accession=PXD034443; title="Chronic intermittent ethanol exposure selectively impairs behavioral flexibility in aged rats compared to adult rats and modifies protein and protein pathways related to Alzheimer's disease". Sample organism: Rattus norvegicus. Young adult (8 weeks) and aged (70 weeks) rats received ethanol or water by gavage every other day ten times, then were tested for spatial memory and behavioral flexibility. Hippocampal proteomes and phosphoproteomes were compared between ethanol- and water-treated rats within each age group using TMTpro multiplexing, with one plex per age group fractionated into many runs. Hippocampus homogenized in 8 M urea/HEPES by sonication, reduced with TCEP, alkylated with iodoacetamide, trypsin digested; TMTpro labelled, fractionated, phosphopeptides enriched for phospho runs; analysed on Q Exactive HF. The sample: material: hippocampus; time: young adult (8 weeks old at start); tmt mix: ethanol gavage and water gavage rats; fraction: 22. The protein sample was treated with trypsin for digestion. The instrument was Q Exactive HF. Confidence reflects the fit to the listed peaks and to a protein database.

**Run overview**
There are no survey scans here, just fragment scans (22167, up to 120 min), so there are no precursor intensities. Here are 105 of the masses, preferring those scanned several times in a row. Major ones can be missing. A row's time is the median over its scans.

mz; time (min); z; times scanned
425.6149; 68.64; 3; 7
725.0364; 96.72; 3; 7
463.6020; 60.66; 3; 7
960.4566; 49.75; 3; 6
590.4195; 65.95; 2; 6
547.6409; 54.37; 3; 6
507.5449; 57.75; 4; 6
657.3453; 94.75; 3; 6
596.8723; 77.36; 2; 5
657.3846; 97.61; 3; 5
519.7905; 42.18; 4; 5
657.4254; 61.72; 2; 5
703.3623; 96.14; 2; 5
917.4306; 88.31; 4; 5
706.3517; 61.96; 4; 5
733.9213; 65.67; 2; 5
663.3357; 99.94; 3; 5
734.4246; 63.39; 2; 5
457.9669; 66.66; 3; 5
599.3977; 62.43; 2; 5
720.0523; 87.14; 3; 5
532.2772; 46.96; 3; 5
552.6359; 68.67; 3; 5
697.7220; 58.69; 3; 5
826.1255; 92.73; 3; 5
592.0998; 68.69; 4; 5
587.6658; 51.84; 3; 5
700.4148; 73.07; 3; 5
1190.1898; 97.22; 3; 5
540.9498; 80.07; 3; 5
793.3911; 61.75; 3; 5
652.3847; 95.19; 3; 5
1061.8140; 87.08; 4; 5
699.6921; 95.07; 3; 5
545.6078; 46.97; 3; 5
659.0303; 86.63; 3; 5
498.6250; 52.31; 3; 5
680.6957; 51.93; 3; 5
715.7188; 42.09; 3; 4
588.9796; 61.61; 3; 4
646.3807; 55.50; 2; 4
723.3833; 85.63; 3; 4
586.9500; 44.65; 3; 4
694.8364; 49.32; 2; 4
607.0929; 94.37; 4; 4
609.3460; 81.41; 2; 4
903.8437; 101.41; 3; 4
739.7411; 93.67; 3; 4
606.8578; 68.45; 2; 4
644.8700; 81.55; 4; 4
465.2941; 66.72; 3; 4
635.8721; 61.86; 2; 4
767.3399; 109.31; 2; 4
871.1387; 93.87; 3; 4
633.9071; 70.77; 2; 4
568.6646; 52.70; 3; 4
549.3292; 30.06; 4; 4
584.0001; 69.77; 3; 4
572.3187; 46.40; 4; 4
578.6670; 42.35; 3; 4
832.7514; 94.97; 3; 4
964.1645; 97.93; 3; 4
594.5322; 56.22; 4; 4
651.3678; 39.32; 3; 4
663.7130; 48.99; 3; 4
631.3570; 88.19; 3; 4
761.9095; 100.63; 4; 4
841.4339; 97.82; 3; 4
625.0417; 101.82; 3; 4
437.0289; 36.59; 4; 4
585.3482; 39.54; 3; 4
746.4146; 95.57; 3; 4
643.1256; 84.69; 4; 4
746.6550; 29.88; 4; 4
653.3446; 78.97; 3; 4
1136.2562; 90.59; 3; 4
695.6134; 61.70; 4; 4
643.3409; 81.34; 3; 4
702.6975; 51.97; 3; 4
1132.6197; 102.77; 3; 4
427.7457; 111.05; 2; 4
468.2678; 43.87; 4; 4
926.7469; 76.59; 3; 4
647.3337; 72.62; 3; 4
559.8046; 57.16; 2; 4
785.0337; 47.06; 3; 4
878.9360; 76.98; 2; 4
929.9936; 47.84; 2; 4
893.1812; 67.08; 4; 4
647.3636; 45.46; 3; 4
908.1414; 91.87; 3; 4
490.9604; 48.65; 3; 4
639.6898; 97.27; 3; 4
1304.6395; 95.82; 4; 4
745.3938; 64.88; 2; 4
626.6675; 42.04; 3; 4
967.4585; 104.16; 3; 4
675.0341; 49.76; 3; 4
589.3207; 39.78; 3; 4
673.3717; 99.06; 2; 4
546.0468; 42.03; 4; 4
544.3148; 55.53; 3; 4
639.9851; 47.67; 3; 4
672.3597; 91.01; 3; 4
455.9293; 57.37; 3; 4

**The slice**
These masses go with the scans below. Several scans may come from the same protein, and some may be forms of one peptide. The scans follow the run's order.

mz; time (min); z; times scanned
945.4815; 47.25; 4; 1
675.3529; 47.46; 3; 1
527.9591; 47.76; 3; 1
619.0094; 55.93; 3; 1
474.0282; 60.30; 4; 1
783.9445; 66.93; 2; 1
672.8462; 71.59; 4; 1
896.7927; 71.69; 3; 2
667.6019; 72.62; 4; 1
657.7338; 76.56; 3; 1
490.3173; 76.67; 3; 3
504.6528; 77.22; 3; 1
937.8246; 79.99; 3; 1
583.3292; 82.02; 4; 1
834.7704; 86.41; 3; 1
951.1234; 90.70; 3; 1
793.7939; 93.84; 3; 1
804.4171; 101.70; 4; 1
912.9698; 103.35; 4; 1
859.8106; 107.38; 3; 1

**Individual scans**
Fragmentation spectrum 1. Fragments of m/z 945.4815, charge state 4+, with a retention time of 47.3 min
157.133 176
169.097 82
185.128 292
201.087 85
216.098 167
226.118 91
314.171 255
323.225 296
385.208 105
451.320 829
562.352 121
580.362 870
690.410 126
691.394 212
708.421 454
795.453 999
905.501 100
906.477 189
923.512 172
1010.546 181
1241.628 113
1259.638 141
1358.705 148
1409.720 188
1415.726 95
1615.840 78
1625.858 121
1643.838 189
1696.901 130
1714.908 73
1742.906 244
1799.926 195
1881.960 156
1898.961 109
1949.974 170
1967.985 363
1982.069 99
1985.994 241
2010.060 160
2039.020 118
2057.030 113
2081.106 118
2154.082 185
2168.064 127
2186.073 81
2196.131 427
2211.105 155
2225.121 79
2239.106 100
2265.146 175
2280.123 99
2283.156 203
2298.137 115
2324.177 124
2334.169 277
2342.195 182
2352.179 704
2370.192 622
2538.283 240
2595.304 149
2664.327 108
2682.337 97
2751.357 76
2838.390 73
Assigned peaks: [(157.13, "IA-CO internal"), (169.10, "AP internal"), (185.13, "IA internal"), (201.09, "AE internal"), (216.10, "SQ internal"), (226.12, "PAG internal"), (451.32, "y1"), (562.35, "y2-H2O"), (580.36, "y2"), (690.41, "y3-H2O"), (691.39, "y3-NH3"), (708.42, "y3"), (795.45, "y4"), (905.50, "y5-H2O"), (906.48, "y5-NH3"), (923.51, "y5"), (1010.55, "y6"), (1241.63, "y9"), (1409.72, "y11"), (1615.84, "a13"), (1643.84, "b13"), (1714.91, "a14"), (1742.91, "b14"), (1799.93, "b15"), (1982.07, "a17"), (2010.06, "b17"), (2081.11, "b18"), (2196.13, "b19"), (2265.15, "b20-H2O"), (2283.16, "b20"), (2342.20, "a21"), (2352.18, "b21-H2O"), (2370.19, "b21"), (2538.28, "b23"), (2595.30, "b24"), (2664.33, "b25-H2O"), (2682.34, "b25"), (2751.36, "b26-H2O"), (2838.39, "b27-H2O")]
Peptide matches:
  (+304.21)-LAEAPSC(+57.02)SVSISHVGPIADSSPAGSSSQSQEK(+304.21) 0.99

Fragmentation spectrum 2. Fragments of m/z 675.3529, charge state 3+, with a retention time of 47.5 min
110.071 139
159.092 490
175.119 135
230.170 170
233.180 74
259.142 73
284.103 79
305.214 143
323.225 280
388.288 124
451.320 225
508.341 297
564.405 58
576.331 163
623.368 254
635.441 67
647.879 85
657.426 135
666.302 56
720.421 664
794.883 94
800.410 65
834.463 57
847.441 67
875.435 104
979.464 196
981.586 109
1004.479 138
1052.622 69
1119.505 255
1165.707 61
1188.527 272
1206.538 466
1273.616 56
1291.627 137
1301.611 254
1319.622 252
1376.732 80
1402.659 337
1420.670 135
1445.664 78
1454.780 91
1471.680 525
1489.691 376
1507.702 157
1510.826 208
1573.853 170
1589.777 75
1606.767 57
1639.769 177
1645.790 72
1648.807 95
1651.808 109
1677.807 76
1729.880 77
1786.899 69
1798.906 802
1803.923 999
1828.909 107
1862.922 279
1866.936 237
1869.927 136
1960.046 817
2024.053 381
Assigned peaks: [(175.12, "y1"), (259.14, "y2-NH3"), (305.21, "tag ion"), (647.88, "b6 2+"), (666.30, "y5-CH4SO"), (979.46, "y8-CH4SO"), (981.59, "b3"), (1052.62, "b4"), (1165.71, "b5"), (1454.78, "b7"), (2024.05, "prec")]
Peptide matches:
  (+304.21)-EK(+304.21)DAIEC(+57.02)FM(+15.99)TR 0.90

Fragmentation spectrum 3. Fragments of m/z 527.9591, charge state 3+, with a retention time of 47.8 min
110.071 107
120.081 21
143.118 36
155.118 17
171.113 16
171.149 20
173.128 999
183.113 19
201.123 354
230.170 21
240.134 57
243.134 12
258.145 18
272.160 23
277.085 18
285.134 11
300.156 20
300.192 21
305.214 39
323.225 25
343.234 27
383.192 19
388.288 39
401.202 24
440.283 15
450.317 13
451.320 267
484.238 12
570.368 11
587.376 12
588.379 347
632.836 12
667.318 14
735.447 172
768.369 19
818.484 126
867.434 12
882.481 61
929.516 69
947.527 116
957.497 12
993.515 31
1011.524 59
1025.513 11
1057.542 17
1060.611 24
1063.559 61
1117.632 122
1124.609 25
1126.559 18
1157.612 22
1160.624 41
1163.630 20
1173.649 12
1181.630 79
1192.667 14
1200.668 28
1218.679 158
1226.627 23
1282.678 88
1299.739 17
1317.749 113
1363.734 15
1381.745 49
Assigned peaks: [(110.07, "Imm-H"), (120.08, "Imm-F"), (143.12, "GI-CO internal"), (171.11, "GI internal"), (173.13, "a2"), (183.11, "b2-H2O"), (201.12, "b2"), (240.13, "VTG-H2O internal"), (243.13, "IE internal"), (258.15, "VTG internal"), (272.16, "TGI internal"), (277.09, "EM(+15.99) internal"), (285.13, "FH internal"), (300.16, "GIE internal"), (300.19, "b3"), (305.21, "tag ion"), (401.20, "TGIE internal"), (451.32, "y1"), (570.37, "y2-H2O"), (588.38, "y2"), (632.84, "y8-H2O 2+"), (735.45, "y3"), (818.48, "y4-CH4SO"), (882.48, "y4"), (947.53, "y5-CH4SO"), (993.52, "y5-H2O"), (1011.52, "y5"), (1060.61, "y6-CH4SO"), (1117.63, "y7-CH4SO"), (1124.61, "y6"), (1163.63, "y7-H2O"), (1181.63, "y7"), (1218.68, "y8-CH4SO"), (1282.68, "y8"), (1317.75, "y9-CH4SO"), (1363.73, "y9-H2O"), (1381.75, "y9")]
Peptide matches:
  TVVTGIEM(+15.99)FHK(+304.21) 0.99

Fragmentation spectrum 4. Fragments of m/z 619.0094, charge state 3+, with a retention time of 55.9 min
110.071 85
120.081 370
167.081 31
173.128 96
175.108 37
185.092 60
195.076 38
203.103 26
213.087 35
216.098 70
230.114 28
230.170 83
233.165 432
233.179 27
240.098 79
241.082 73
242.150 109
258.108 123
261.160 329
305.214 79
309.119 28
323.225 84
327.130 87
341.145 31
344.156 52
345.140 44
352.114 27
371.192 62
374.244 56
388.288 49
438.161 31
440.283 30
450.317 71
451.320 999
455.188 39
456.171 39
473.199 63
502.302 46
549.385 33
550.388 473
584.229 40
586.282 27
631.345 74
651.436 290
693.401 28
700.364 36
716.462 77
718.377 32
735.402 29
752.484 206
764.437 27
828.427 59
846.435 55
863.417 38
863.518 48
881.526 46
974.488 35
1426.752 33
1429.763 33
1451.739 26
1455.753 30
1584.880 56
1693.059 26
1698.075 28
Assigned peaks: [(120.08, "Imm-F"), (175.11, "TT-CO internal"), (185.09, "TT-H2O internal"), (203.10, "TT internal"), (216.10, "SQ internal"), (230.11, "QE-CO internal"), (233.17, "a2"), (240.10, "QE-H2O internal"), (242.15, "LQ internal"), (258.11, "QE internal"), (261.16, "b2"), (305.21, "tag ion"), (327.13, "QES-H2O internal"), (344.16, "SQQ internal"), (345.14, "QES internal"), (371.19, "LQE internal"), (374.24, "b3"), (451.32, "y1"), (473.20, "QESQ internal"), (502.30, "b4"), (550.39, "y2"), (631.35, "b5"), (651.44, "y3"), (700.36, "b6-H2O"), (718.38, "b6"), (752.48, "y4"), (828.43, "b7-H2O"), (846.44, "b7"), (863.52, "y5-H2O"), (881.53, "y5"), (974.49, "b8")]
Peptide matches:
  FLLQESQQETTVK(+304.21) 0.99

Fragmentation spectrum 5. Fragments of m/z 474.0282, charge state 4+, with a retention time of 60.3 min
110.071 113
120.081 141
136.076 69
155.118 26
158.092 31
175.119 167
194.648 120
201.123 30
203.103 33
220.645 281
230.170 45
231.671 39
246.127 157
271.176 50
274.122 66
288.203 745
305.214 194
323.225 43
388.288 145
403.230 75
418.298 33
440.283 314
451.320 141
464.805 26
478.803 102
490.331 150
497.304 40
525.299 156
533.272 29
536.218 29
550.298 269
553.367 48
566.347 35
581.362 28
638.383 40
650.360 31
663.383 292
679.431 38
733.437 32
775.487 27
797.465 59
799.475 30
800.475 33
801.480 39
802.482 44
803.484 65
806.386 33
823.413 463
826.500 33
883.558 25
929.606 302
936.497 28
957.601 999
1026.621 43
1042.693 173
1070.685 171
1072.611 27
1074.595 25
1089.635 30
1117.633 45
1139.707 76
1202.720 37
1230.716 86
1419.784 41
Assigned peaks: [(120.08, "Imm-F"), (136.08, "Imm-Y"), (158.09, "y1-NH3"), (175.12, "y1"), (246.13, "IC(+57.02)-CO internal"), (271.18, "y2-NH3"), (274.12, "IC(+57.02) internal"), (288.20, "y2"), (305.21, "tag ion"), (403.23, "y3"), (533.27, "y4-NH3"), (536.22, "C(+57.02)IFD internal"), (550.30, "y4"), (663.38, "y5"), (806.39, "y6-NH3"), (823.41, "y6"), (929.61, "a3"), (936.50, "y7"), (957.60, "b3"), (1042.69, "a4"), (1070.69, "b4"), (1202.72, "a5"), (1230.72, "b5")]
Peptide matches:
  (+304.21)-K(+304.21)GYIC(+57.02)IFDIR 0.99

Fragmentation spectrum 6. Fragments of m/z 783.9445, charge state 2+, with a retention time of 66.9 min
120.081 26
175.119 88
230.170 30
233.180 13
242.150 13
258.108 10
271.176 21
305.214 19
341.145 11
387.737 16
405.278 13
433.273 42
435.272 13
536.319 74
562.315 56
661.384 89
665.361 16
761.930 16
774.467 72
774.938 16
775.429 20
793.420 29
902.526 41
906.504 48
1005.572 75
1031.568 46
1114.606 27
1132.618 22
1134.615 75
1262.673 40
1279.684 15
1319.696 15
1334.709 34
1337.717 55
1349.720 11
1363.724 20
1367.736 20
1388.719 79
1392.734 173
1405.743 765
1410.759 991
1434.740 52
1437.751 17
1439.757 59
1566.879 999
Assigned peaks: [(120.08, "Imm-F"), (175.12, "y1"), (271.18, "y2-NH3"), (305.21, "tag ion"), (405.28, "a1"), (433.27, "b1"), (435.27, "y3"), (536.32, "y4"), (562.32, "b2"), (661.38, "b3"), (665.36, "y5"), (774.47, "b4"), (774.94, "prec-H2O 2+"), (775.43, "prec-NH3 2+"), (793.42, "y6"), (902.53, "b5"), (906.50, "y7"), (1005.57, "y8"), (1031.57, "b6"), (1114.61, "b7-H2O"), (1132.62, "b7"), (1134.62, "y9"), (1279.68, "b8"), (1566.88, "prec")]
Peptide matches:
  (+304.21)-QEVLQETFIR 0.99

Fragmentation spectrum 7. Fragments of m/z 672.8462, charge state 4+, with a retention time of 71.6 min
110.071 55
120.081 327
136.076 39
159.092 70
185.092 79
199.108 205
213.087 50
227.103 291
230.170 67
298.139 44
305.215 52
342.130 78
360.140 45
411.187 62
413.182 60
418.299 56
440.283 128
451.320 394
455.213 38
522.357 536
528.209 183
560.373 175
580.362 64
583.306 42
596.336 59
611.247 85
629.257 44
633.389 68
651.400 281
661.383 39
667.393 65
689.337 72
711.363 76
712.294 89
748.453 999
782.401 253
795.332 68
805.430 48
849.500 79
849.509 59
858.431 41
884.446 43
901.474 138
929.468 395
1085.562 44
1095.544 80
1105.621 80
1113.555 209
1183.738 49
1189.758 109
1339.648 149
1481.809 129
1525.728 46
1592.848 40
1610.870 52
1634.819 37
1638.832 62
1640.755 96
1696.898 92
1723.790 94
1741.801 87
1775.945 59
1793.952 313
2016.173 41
Assigned peaks: [(120.08, "Imm-F"), (136.08, "Imm-Y"), (213.09, "b2-H2O"), (305.22, "tag ion"), (342.13, "b3-H2O"), (360.14, "b3"), (451.32, "y1"), (455.21, "b4-H2O"), (580.36, "y2"), (667.39, "y3"), (689.34, "PSQGYR internal"), (805.43, "y11 2+"), (1105.62, "y7"), (1481.81, "y10"), (1592.85, "y11-NH3"), (1696.90, "y12"), (1775.95, "y13-H2O"), (1793.95, "y13")]
Peptide matches:
  ETEIFFQPSQGYRPPPFSEK(+304.21) 0.90

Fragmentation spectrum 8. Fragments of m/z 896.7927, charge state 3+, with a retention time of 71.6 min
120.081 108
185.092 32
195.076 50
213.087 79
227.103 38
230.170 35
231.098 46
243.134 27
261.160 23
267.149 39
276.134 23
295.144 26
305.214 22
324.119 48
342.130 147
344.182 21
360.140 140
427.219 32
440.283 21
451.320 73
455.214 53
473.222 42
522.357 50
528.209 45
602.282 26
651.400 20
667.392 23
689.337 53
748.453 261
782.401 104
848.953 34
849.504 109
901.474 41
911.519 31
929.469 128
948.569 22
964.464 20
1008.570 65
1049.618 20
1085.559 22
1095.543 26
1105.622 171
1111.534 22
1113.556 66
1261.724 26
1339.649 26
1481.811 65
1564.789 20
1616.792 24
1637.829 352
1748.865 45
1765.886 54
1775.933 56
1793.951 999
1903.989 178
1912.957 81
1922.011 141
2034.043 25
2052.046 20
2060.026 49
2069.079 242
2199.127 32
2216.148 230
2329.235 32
Same neutral mass as scan 7, at another charge and at about the same time. The peaks in common include that scan's b3, y1, y3, y7, y10 and y13.
Assigned peaks: [(120.08, "Imm-F"), (185.09, "PS internal"), (213.09, "b2-H2O"), (231.10, "b2"), (243.13, "EI internal"), (261.16, "IF internal"), (267.15, "FF-CO internal"), (276.13, "FQ internal"), (295.14, "FF internal"), (305.21, "tag ion"), (342.13, "b3-H2O"), (344.18, "TEI internal"), (360.14, "b3"), (451.32, "y1"), (455.21, "b4-H2O"), (473.22, "b4"), (602.28, "b5-H2O"), (667.39, "y3"), (689.34, "PSQGYR internal"), (848.95, "y12 2+"), (911.52, "y5"), (1008.57, "y6"), (1105.62, "y7"), (1261.72, "y8"), (1481.81, "y10"), (1775.93, "y13-H2O"), (1793.95, "y13"), (1903.99, "y14-H2O"), (1922.01, "y14"), (2052.05, "y15-NH3"), (2069.08, "y15"), (2199.13, "y16-NH3"), (2216.15, "y16"), (2329.24, "y17")]
Peptide matches:
  ETEIFFQPSQGYRPPPFSEK(+304.21) 0.99

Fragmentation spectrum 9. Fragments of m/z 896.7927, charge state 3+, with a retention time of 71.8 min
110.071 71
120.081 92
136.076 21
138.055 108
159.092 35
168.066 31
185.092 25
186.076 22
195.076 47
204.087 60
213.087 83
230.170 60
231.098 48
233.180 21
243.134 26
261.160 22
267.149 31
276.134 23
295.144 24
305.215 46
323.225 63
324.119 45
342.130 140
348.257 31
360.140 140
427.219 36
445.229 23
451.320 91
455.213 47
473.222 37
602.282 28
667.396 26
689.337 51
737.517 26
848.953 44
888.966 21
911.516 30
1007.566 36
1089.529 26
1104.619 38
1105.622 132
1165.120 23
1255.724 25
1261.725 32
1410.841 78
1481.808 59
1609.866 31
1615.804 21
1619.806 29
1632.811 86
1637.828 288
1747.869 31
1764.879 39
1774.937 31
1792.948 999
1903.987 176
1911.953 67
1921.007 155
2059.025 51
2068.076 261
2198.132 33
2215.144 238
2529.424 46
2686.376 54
The same precursor as scan 8 and at about the same time. Shared peaks include that scan's b4, y1, y3, y5, y7, y8, y10 and y12 2+.
Assigned peaks: [(120.08, "Imm-F"), (136.08, "Imm-Y"), (213.09, "b2-H2O"), (231.10, "b2"), (305.22, "tag ion"), (342.13, "b3-H2O"), (360.14, "b3"), (445.23, "a4"), (451.32, "y1"), (455.21, "b4-H2O"), (473.22, "b4"), (602.28, "b5-H2O"), (667.40, "y3"), (689.34, "PSQGYR internal"), (848.95, "y12 2+"), (888.97, "y13-NH3 2+"), (911.52, "y5"), (1105.62, "y7"), (1165.12, "y17 2+"), (1261.73, "y8"), (1481.81, "y10"), (1609.87, "y11"), (1903.99, "y14-H2O"), (2198.13, "y16-H2O")]
Peptide matches:
  ETEIFFQPSQGYRPPPFSEK(+304.21) 0.99

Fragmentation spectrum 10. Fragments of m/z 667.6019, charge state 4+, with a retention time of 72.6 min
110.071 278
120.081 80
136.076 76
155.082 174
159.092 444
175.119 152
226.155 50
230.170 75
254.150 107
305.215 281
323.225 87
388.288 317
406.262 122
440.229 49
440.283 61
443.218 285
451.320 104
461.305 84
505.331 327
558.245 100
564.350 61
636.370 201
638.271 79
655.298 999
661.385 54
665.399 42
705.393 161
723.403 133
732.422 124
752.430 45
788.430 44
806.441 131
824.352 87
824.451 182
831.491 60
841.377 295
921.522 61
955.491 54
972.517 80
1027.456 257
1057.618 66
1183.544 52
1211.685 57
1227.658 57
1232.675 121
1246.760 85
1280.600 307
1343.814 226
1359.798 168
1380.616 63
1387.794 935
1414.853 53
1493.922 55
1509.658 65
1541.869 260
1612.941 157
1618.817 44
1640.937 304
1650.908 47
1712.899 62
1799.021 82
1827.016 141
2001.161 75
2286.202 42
Assigned peaks: [(110.07, "Imm-H"), (155.08, "PG internal"), (159.09, "Imm-W"), (175.12, "y1"), (254.15, "PGV internal"), (305.22, "tag ion"), (406.26, "b1"), (440.23, "PGVW internal"), (443.22, "y3"), (505.33, "b2"), (558.25, "y4"), (564.35, "MK(+304.21) internal"), (636.37, "b3"), (638.27, "y5-NH3"), (655.30, "y5"), (665.40, "TMK(+304.21) internal"), (705.39, "b4-H2O"), (723.40, "b4"), (752.43, "STMK(+304.21) internal"), (806.44, "b5-H2O"), (824.35, "y6-NH3"), (824.45, "b5"), (841.38, "y6"), (955.49, "b6"), (1027.46, "y7"), (1183.54, "y9"), (1280.60, "y10"), (1359.80, "a7"), (1387.79, "b7"), (1541.87, "b9"), (1612.94, "a10"), (1640.94, "b10"), (1712.90, "y11"), (1799.02, "a11"), (1827.02, "b11")]
Peptide matches:
  (+304.21)-TVMSTMK(+304.21)PGVWWPDMHR 0.99

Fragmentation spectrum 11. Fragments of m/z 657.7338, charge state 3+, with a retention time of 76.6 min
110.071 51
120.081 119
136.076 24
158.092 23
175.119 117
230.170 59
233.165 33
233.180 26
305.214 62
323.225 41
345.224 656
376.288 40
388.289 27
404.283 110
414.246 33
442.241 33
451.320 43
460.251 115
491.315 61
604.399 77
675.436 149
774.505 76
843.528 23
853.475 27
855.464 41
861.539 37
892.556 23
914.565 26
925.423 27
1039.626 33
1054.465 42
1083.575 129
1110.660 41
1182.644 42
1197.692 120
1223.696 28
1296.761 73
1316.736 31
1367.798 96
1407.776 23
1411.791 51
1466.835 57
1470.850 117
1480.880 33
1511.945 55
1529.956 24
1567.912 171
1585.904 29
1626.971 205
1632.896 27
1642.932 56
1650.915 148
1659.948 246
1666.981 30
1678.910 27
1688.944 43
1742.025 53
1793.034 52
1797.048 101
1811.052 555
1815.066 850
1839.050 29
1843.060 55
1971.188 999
Assigned peaks: [(120.08, "Imm-F"), (158.09, "y1-NH3"), (175.12, "y1"), (305.21, "tag ion"), (345.22, "y3"), (376.29, "a1"), (404.28, "b1"), (442.24, "y4-H2O"), (460.25, "y4"), (491.32, "b2"), (604.40, "b3"), (675.44, "b4"), (774.51, "b5"), (843.53, "b6-H2O"), (861.54, "b6"), (892.56, "y5"), (914.57, "b7-H2O"), (1039.63, "y6"), (1110.66, "y7"), (1197.69, "y8"), (1296.76, "y9"), (1367.80, "y10"), (1480.88, "y11"), (1511.95, "b9"), (1567.91, "y12"), (1626.97, "b10"), (1666.98, "b11-NH3"), (1971.19, "prec")]
Peptide matches:
  (+304.21)-VSLAVSAFK(+304.21)DGLR 0.99

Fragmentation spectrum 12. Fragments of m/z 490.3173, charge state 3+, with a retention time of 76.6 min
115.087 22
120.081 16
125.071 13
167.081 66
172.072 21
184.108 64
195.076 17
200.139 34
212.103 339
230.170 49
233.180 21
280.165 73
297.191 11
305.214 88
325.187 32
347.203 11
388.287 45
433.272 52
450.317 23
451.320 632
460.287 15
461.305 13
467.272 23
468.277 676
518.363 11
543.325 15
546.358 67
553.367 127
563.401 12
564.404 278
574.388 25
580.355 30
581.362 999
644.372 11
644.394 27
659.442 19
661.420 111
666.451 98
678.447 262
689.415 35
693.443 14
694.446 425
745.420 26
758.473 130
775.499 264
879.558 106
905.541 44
Assigned peaks: [(184.11, "PN-CO internal"), (212.10, "PN internal"), (305.21, "tag ion"), (325.19, "IPN internal"), (451.32, "y1"), (468.28, "b1"), (553.37, "a2"), (564.40, "y2"), (581.36, "b2"), (661.42, "y3-NH3"), (666.45, "a3"), (678.45, "y3"), (694.45, "b3"), (758.47, "y4-NH3"), (775.50, "y4"), (905.54, "b5")]
Peptide matches:
  (+304.21)-YLIPNIK(+304.21) 0.99

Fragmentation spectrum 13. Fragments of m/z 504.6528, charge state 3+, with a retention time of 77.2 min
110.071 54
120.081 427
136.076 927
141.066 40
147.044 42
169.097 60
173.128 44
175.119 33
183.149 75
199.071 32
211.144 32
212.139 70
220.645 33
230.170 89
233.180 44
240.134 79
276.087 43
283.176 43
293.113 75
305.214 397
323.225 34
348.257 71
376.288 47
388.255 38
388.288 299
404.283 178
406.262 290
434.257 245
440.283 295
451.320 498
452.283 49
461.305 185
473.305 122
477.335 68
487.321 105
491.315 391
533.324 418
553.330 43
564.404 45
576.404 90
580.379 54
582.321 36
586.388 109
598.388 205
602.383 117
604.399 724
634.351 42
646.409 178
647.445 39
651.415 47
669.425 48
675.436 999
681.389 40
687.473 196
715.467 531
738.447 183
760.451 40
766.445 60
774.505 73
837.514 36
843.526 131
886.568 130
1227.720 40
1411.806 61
Relative to scan 11, the neutral mass is about 459.24 Da lighter. Shared peaks include scan 11's b1, b2, b3, b4 and b5. Moved by the same mass: scan 11's y8 to 738.45 (y4 here), y9 to 837.51 (y5 here).
Assigned peaks: [(120.08, "Imm-F"), (141.07, "S(-18.01)A internal"), (169.10, "VS(-18.01) internal"), (240.13, "AVS(-18.01) internal"), (305.21, "tag ion"), (376.29, "a1"), (404.28, "b1"), (451.32, "y1"), (473.31, "b2-H2O"), (491.32, "b2"), (576.40, "a3"), (580.38, "y2-H2O"), (586.39, "b3-H2O"), (598.39, "y2"), (604.40, "b3"), (647.45, "a4"), (651.42, "y3-H2O"), (669.43, "y3"), (675.44, "b4"), (738.45, "y4"), (774.51, "b5"), (837.51, "y5"), (843.53, "b6")]
Peptide matches:
  (+304.21)-VSLAVS(-18.01)AFK(+304.21) 0.90

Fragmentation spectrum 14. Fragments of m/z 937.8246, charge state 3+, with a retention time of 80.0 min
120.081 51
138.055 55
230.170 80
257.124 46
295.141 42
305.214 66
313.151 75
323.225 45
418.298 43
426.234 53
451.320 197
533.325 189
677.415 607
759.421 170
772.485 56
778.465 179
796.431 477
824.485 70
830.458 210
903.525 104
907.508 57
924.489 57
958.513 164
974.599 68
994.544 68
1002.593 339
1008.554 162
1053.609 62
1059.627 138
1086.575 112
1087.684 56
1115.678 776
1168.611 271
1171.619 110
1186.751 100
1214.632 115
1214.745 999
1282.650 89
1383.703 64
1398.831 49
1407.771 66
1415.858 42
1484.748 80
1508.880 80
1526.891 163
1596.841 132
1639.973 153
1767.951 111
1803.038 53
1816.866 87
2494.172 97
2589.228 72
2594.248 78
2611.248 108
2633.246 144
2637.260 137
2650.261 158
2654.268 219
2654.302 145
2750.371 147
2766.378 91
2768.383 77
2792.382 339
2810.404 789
Assigned peaks: [(120.08, "Imm-F"), (295.14, "TNP-H2O internal"), (305.21, "tag ion"), (313.15, "TNP internal"), (418.30, "b1"), (533.33, "b2"), (759.42, "b4"), (796.43, "y7"), (830.46, "b5"), (924.49, "y8"), (958.51, "b6"), (1086.58, "b7"), (1168.61, "y10"), (1214.63, "b8"), (1282.65, "y11"), (1383.70, "y12"), (1484.75, "y13")]
Peptide matches:
  (+304.21)-LDPEAQQQLTTNPFQPGPEQLR 0.99

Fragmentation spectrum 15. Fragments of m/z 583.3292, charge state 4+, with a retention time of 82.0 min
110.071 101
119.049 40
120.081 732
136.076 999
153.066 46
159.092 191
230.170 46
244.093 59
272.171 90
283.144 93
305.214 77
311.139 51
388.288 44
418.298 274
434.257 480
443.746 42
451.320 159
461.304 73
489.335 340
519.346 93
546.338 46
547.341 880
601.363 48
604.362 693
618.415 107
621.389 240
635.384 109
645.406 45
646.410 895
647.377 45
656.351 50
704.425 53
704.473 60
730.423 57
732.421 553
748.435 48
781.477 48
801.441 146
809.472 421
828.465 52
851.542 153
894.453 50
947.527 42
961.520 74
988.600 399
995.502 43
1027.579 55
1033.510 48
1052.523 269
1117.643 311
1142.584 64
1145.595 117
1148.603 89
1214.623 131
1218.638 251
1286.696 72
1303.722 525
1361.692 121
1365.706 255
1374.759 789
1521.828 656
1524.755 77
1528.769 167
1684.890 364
Assigned peaks: [(110.07, "Imm-H"), (120.08, "Imm-F"), (136.08, "Imm-Y"), (159.09, "Imm-W"), (272.17, "y2"), (283.14, "YF-CO internal"), (305.21, "tag ion"), (311.14, "YF internal"), (434.26, "b1"), (519.35, "a2"), (547.34, "b2"), (618.42, "a3"), (646.41, "b3"), (704.47, "y3"), (781.48, "a4"), (809.47, "b4"), (851.54, "y4"), (988.60, "y5"), (1027.58, "b6"), (1117.64, "y6"), (1286.70, "y7-NH3"), (1303.72, "y7"), (1374.76, "y8"), (1521.83, "y9"), (1684.89, "y10")]
Peptide matches:
  (+304.21)-ELVYFAWEHFK(+304.21)PR 0.99

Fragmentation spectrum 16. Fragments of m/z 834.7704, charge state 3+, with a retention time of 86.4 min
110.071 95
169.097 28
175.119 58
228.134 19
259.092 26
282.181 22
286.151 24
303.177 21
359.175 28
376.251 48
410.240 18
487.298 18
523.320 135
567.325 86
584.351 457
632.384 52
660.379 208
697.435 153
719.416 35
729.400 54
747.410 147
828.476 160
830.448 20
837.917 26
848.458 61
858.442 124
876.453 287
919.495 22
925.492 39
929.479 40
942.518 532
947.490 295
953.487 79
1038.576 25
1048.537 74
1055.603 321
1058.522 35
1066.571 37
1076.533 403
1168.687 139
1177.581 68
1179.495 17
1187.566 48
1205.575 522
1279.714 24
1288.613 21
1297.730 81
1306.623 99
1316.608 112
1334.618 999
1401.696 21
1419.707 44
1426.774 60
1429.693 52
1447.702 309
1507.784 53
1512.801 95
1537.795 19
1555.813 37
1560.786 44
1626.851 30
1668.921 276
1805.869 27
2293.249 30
Assigned peaks: [(110.07, "Imm-H"), (169.10, "PA internal"), (175.12, "y1"), (228.13, "IN internal"), (259.09, "EE internal"), (282.18, "IPA internal"), (286.15, "y2-NH3"), (303.18, "y2"), (359.18, "INM internal"), (376.25, "b1"), (410.24, "PAIQ internal"), (487.30, "y4"), (523.32, "b2"), (567.33, "y5-NH3"), (584.35, "y5"), (632.38, "a3"), (660.38, "b3"), (697.44, "y6"), (719.42, "a4"), (729.40, "b4-H2O"), (747.41, "b4"), (828.48, "y7"), (837.92, "b12 2+"), (848.46, "a5"), (858.44, "b5-H2O"), (876.45, "b5"), (919.50, "a6"), (925.49, "y8-NH3"), (929.48, "b6-H2O"), (942.52, "y8"), (947.49, "b6"), (1038.58, "y9-NH3"), (1048.54, "a7"), (1055.60, "y9"), (1058.52, "b7-H2O"), (1076.53, "b7"), (1168.69, "y10"), (1177.58, "a8"), (1187.57, "b8-H2O"), (1205.58, "b8"), (1279.71, "y11-H2O"), (1297.73, "y11"), (1306.62, "a9"), (1316.61, "b9-H2O"), (1334.62, "b9"), (1419.71, "a10"), (1426.77, "y12"), (1429.69, "b10-H2O"), (1447.70, "b10"), (1537.80, "y13-H2O"), (1555.81, "y13"), (1560.79, "b11"), (1626.85, "y14"), (1805.87, "b13")]
Peptide matches:
  (+304.21)-AFHSEAEEELINMIPAIQR 0.99

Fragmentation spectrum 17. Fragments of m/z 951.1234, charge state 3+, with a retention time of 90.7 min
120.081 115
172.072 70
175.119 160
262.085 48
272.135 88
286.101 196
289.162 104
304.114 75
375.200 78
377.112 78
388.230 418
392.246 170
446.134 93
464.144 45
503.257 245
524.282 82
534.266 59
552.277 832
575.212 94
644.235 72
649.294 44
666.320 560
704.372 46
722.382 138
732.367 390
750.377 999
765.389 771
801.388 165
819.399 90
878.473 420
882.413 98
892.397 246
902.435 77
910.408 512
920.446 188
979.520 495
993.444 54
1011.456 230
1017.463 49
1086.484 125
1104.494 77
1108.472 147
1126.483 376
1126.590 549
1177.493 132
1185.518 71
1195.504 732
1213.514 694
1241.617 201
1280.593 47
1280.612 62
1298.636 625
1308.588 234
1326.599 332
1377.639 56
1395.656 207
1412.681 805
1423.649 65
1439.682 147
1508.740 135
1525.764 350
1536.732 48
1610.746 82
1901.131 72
Assigned peaks: [(120.08, "Imm-F"), (172.07, "NG internal"), (175.12, "y1"), (262.09, "TC(+57.02) internal"), (272.14, "y2-NH3"), (289.16, "y2"), (304.11, "TDS internal"), (377.11, "C(+57.02)TD internal"), (388.23, "y3"), (392.25, "b1"), (464.14, "C(+57.02)TDS internal"), (503.26, "y4"), (524.28, "a2"), (534.27, "b2-H2O"), (552.28, "b2"), (575.21, "PTC(+57.02)TD internal"), (649.29, "y5-NH3"), (666.32, "y5"), (722.38, "a4"), (732.37, "b4-H2O"), (750.38, "b4"), (765.39, "y6"), (878.47, "y7"), (882.41, "a5"), (892.40, "b5-H2O"), (910.41, "b5"), (979.52, "y8"), (993.44, "b6-H2O"), (1011.46, "b6"), (1108.47, "b7-H2O"), (1126.48, "b7"), (1126.59, "y9"), (1185.52, "a8"), (1195.50, "b8-H2O"), (1213.51, "b8"), (1241.62, "y10"), (1298.64, "y11"), (1308.59, "b9-H2O"), (1326.60, "b9"), (1395.66, "y12-NH3"), (1412.68, "y12"), (1439.68, "b10"), (1508.74, "y13-NH3"), (1525.76, "y13"), (1610.75, "b12")]
Peptide matches:
  (+304.21)-SC(+57.02)PTC(+57.02)TDSLLNGDFTIVYDVNR 0.99

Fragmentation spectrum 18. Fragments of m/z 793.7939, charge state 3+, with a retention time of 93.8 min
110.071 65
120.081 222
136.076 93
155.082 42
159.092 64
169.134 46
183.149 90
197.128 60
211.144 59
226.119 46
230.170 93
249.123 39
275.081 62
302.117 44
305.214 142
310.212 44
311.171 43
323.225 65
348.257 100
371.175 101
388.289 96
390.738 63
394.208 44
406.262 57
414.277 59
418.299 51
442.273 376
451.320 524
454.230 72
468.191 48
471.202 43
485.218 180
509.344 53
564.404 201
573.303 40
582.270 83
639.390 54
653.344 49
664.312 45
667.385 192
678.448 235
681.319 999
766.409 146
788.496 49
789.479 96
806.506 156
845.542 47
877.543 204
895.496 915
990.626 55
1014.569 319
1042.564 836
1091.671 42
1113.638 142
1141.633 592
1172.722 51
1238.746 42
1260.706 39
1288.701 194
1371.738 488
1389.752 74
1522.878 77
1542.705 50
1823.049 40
Assigned peaks: [(110.07, "Imm-H"), (120.08, "Imm-F"), (226.12, "PQ internal"), (249.12, "FT internal"), (305.21, "tag ion"), (390.74, "b4 2+"), (414.28, "a1"), (442.27, "b1"), (451.32, "y1"), (454.23, "PQLD internal"), (564.40, "y2"), (639.39, "a3"), (667.39, "b3"), (678.45, "y3"), (788.50, "y4-H2O"), (789.48, "y4-NH3"), (806.51, "y4"), (877.54, "y5"), (895.50, "b5"), (990.63, "y6"), (1014.57, "a6"), (1042.56, "b6"), (1091.67, "y7"), (1113.64, "a7"), (1141.63, "b7"), (1238.75, "y8"), (1260.71, "a8"), (1288.70, "b8"), (1371.74, "b9-H2O"), (1389.75, "b9"), (1823.05, "y13-H2O")]
Peptide matches:
  (+304.21)-HPQLDFVFTLAQNLK(+304.21) 0.99

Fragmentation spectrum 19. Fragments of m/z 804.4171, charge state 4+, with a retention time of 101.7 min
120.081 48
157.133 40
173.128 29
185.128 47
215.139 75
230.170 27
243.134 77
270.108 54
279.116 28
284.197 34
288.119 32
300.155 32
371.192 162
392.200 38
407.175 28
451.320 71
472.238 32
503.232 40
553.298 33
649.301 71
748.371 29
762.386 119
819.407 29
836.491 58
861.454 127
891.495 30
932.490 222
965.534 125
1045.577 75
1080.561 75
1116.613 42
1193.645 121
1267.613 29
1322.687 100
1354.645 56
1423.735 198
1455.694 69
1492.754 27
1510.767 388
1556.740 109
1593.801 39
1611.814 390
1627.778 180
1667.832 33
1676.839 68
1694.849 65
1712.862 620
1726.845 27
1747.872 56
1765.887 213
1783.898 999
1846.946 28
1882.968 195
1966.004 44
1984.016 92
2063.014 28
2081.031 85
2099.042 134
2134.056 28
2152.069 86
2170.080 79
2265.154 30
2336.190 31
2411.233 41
Assigned peaks: [(120.08, "Imm-F"), (157.13, "AL-CO internal"), (185.13, "AL internal"), (215.14, "a2"), (243.13, "b2"), (270.11, "ADT-H2O internal"), (279.12, "MF internal"), (284.20, "LVA internal"), (288.12, "ADT internal"), (300.16, "LAD internal"), (371.19, "b3"), (392.20, "MFL internal"), (407.18, "QMF internal"), (451.32, "y1"), (649.30, "b5"), (762.39, "b6"), (836.49, "y4"), (861.45, "b7"), (932.49, "b8"), (965.53, "y5"), (1045.58, "b9"), (1080.56, "y6"), (1116.61, "b10"), (1193.65, "y7"), (1322.69, "y8"), (1423.74, "y9"), (1492.75, "y10-H2O"), (1510.77, "y10"), (1593.80, "y11-H2O"), (1611.81, "y11"), (1694.85, "y12-H2O"), (1712.86, "y12"), (1765.89, "y13-H2O"), (1783.90, "y13"), (1882.97, "y14"), (1966.00, "y15-H2O"), (1984.02, "y15"), (2081.03, "y16-H2O"), (2099.04, "y16"), (2152.07, "y17-H2O"), (2170.08, "y17"), (2265.15, "y18-H2O"), (2336.19, "y19-H2O")]
Peptide matches:
  LEQMFLVALADTVATTSTELDENRDK(+304.21) 0.99

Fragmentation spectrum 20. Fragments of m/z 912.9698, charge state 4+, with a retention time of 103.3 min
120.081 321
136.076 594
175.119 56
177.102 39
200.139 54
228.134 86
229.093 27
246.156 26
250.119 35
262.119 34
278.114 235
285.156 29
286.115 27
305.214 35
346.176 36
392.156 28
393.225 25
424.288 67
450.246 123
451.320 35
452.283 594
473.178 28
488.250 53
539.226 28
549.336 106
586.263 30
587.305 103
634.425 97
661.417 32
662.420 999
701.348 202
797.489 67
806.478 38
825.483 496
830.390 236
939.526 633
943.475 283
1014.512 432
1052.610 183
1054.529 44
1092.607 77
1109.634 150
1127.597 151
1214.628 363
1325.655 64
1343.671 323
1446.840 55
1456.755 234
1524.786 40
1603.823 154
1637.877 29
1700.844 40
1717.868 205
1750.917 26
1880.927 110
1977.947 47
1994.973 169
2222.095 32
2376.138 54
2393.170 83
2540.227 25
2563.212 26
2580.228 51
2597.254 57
Assigned peaks: [(120.08, "Imm-F"), (136.08, "Imm-Y"), (175.12, "y1"), (200.14, "NL-CO internal"), (228.13, "NL internal"), (229.09, "NN internal"), (246.16, "y2"), (250.12, "YN-CO internal"), (262.12, "NF internal"), (278.11, "YN internal"), (285.16, "NLG internal"), (286.12, "GNN internal"), (305.21, "tag ion"), (392.16, "NYN internal"), (393.23, "y3"), (424.29, "a1"), (450.25, "y4"), (452.28, "b1"), (488.25, "PLYN internal"), (539.23, "NYNF internal"), (549.34, "b2"), (587.31, "y5"), (634.43, "a3"), (662.42, "b3"), (701.35, "y6"), (797.49, "a4"), (825.48, "b4"), (830.39, "y7"), (939.53, "b5"), (943.48, "y8"), (1014.51, "y9"), (1052.61, "b6"), (1054.53, "y18 2+"), (1092.61, "b7-NH3"), (1109.63, "b7"), (1127.60, "y10"), (1214.63, "y11"), (1325.66, "y12-H2O"), (1343.67, "y12"), (1456.76, "y13"), (1524.79, "b11-NH3"), (1603.82, "y14"), (1637.88, "b12-NH3"), (1700.84, "y15-NH3"), (1717.87, "y15"), (1750.92, "b13-H2O"), (1880.93, "y16"), (1977.95, "y17-NH3"), (1994.97, "y17"), (2222.10, "y19"), (2376.14, "y21-NH3"), (2393.17, "y21"), (2540.23, "y22"), (2580.23, "y23-NH3"), (2597.25, "y23")]
Peptide matches:
  (+304.21)-FPLYNLGFGNNLNYNFLESLALENHGFAR 0.99

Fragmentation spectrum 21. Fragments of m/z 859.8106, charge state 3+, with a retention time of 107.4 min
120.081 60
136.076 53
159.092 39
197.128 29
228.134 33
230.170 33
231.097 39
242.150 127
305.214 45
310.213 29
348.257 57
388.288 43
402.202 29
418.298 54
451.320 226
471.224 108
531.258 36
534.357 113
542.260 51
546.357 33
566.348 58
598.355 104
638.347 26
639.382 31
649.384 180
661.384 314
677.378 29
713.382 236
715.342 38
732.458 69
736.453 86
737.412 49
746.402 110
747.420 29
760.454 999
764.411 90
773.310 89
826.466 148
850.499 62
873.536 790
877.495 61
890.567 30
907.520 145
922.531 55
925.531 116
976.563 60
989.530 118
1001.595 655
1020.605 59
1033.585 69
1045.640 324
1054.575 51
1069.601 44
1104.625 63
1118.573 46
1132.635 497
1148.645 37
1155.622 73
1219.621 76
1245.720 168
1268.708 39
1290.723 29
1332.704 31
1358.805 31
Assigned peaks: [(136.08, "Imm-Y"), (231.10, "TE internal"), (242.15, "LQ internal"), (305.21, "tag ion"), (418.30, "b1"), (451.32, "y1"), (534.36, "y2-CH4SO"), (546.36, "b2"), (598.36, "y2"), (649.38, "y3-CH4SO"), (661.38, "b3"), (713.38, "y3"), (732.46, "a4"), (760.45, "b4"), (826.47, "y4"), (873.54, "b5"), (925.53, "y5-CH4SO"), (989.53, "y5"), (1001.60, "b6"), (1054.58, "y6-CH4SO"), (1118.57, "y6"), (1132.64, "b7"), (1155.62, "y7-CH4SO"), (1219.62, "y7"), (1245.72, "b8"), (1268.71, "y8-CH4SO"), (1332.70, "y8"), (1358.81, "b9")]
Peptide matches:
  (+304.21)-IQDVLQMLLTEYLDM(+15.99)K(+304.21) 0.99

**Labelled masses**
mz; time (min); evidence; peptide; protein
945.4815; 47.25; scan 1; (+304.21)-LAEAPSC(+57.02)SVSISHVGPIADSSPAGSSSQSQEK(+304.21); Phf24
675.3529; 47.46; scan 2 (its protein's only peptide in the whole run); (+304.21)-EK(+304.21)DAIEC(+57.02)FM(+15.99)TR; Abhd17b (rests on one peptide)
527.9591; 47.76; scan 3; TVVTGIEM(+15.99)FHK(+304.21); Tufm
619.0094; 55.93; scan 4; FLLQESQQETTVK(+304.21); Dmxl2
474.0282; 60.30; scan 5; (+304.21)-K(+304.21)GYIC(+57.02)IFDIR; Dmxl2
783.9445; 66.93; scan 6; (+304.21)-QEVLQETFIR; Dmxl2
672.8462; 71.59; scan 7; ETEIFFQPSQGYRPPPFSEK(+304.21); Dmxl2
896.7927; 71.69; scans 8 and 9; ETEIFFQPSQGYRPPPFSEK(+304.21); Dmxl2
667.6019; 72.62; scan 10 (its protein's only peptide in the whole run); (+304.21)-TVMSTMK(+304.21)PGVWWPDMHR; Pepd (rests on one peptide)
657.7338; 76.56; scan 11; (+304.21)-VSLAVSAFK(+304.21)DGLR; Phf24
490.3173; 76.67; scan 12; (+304.21)-YLIPNIK(+304.21); Dmxl2
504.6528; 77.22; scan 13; (+304.21)-VSLAVS(-18.01)AFK(+304.21); Phf24
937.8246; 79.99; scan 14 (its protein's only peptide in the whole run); (+304.21)-LDPEAQQQLTTNPFQPGPEQLR; Cgref1 (rests on one peptide)
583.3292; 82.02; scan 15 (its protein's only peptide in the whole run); (+304.21)-ELVYFAWEHFK(+304.21)PR; Ogfr (rests on one peptide)
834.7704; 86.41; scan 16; (+304.21)-AFHSEAEEELINMIPAIQR; Dmxl2
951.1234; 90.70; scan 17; (+304.21)-SC(+57.02)PTC(+57.02)TDSLLNGDFTIVYDVNR; Itih3
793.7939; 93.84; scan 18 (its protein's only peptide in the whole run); (+304.21)-HPQLDFVFTLAQNLK(+304.21); Utrn (rests on one peptide)
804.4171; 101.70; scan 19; LEQMFLVALADTVATTSTELDENRDK(+304.21); Dmxl2
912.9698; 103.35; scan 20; (+304.21)-FPLYNLGFGNNLNYNFLESLALENHGFAR; Itih3
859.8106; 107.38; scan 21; (+304.21)-IQDVLQMLLTEYLDM(+15.99)K(+304.21); Exoc4

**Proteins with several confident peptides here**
- Scans 1, 11 and 13: 3 peptides of PHD finger protein 24 (Phf24, A0A8I6GMB9). These scans cover residues 17-29 and 328-359 of its 400 residues.
- Scans 4, 5, 6, 7, 8, 9, 12, 16 and 19: 7 peptides of Dmx-like 2 (Dmxl2, F1M3W5). These scans cover residues 874-893, 1162-1168, 1530-1555, 1605-1623, 2178-2190, 2620-2629 and 2941-2950 of its 3056 residues.
- Scans 17 and 20: 2 peptides of Inter-alpha-trypsin inhibitor heavy chain H3 (Itih3, Q63416). These scans cover residues 235-256 and 420-448 of its 887 residues.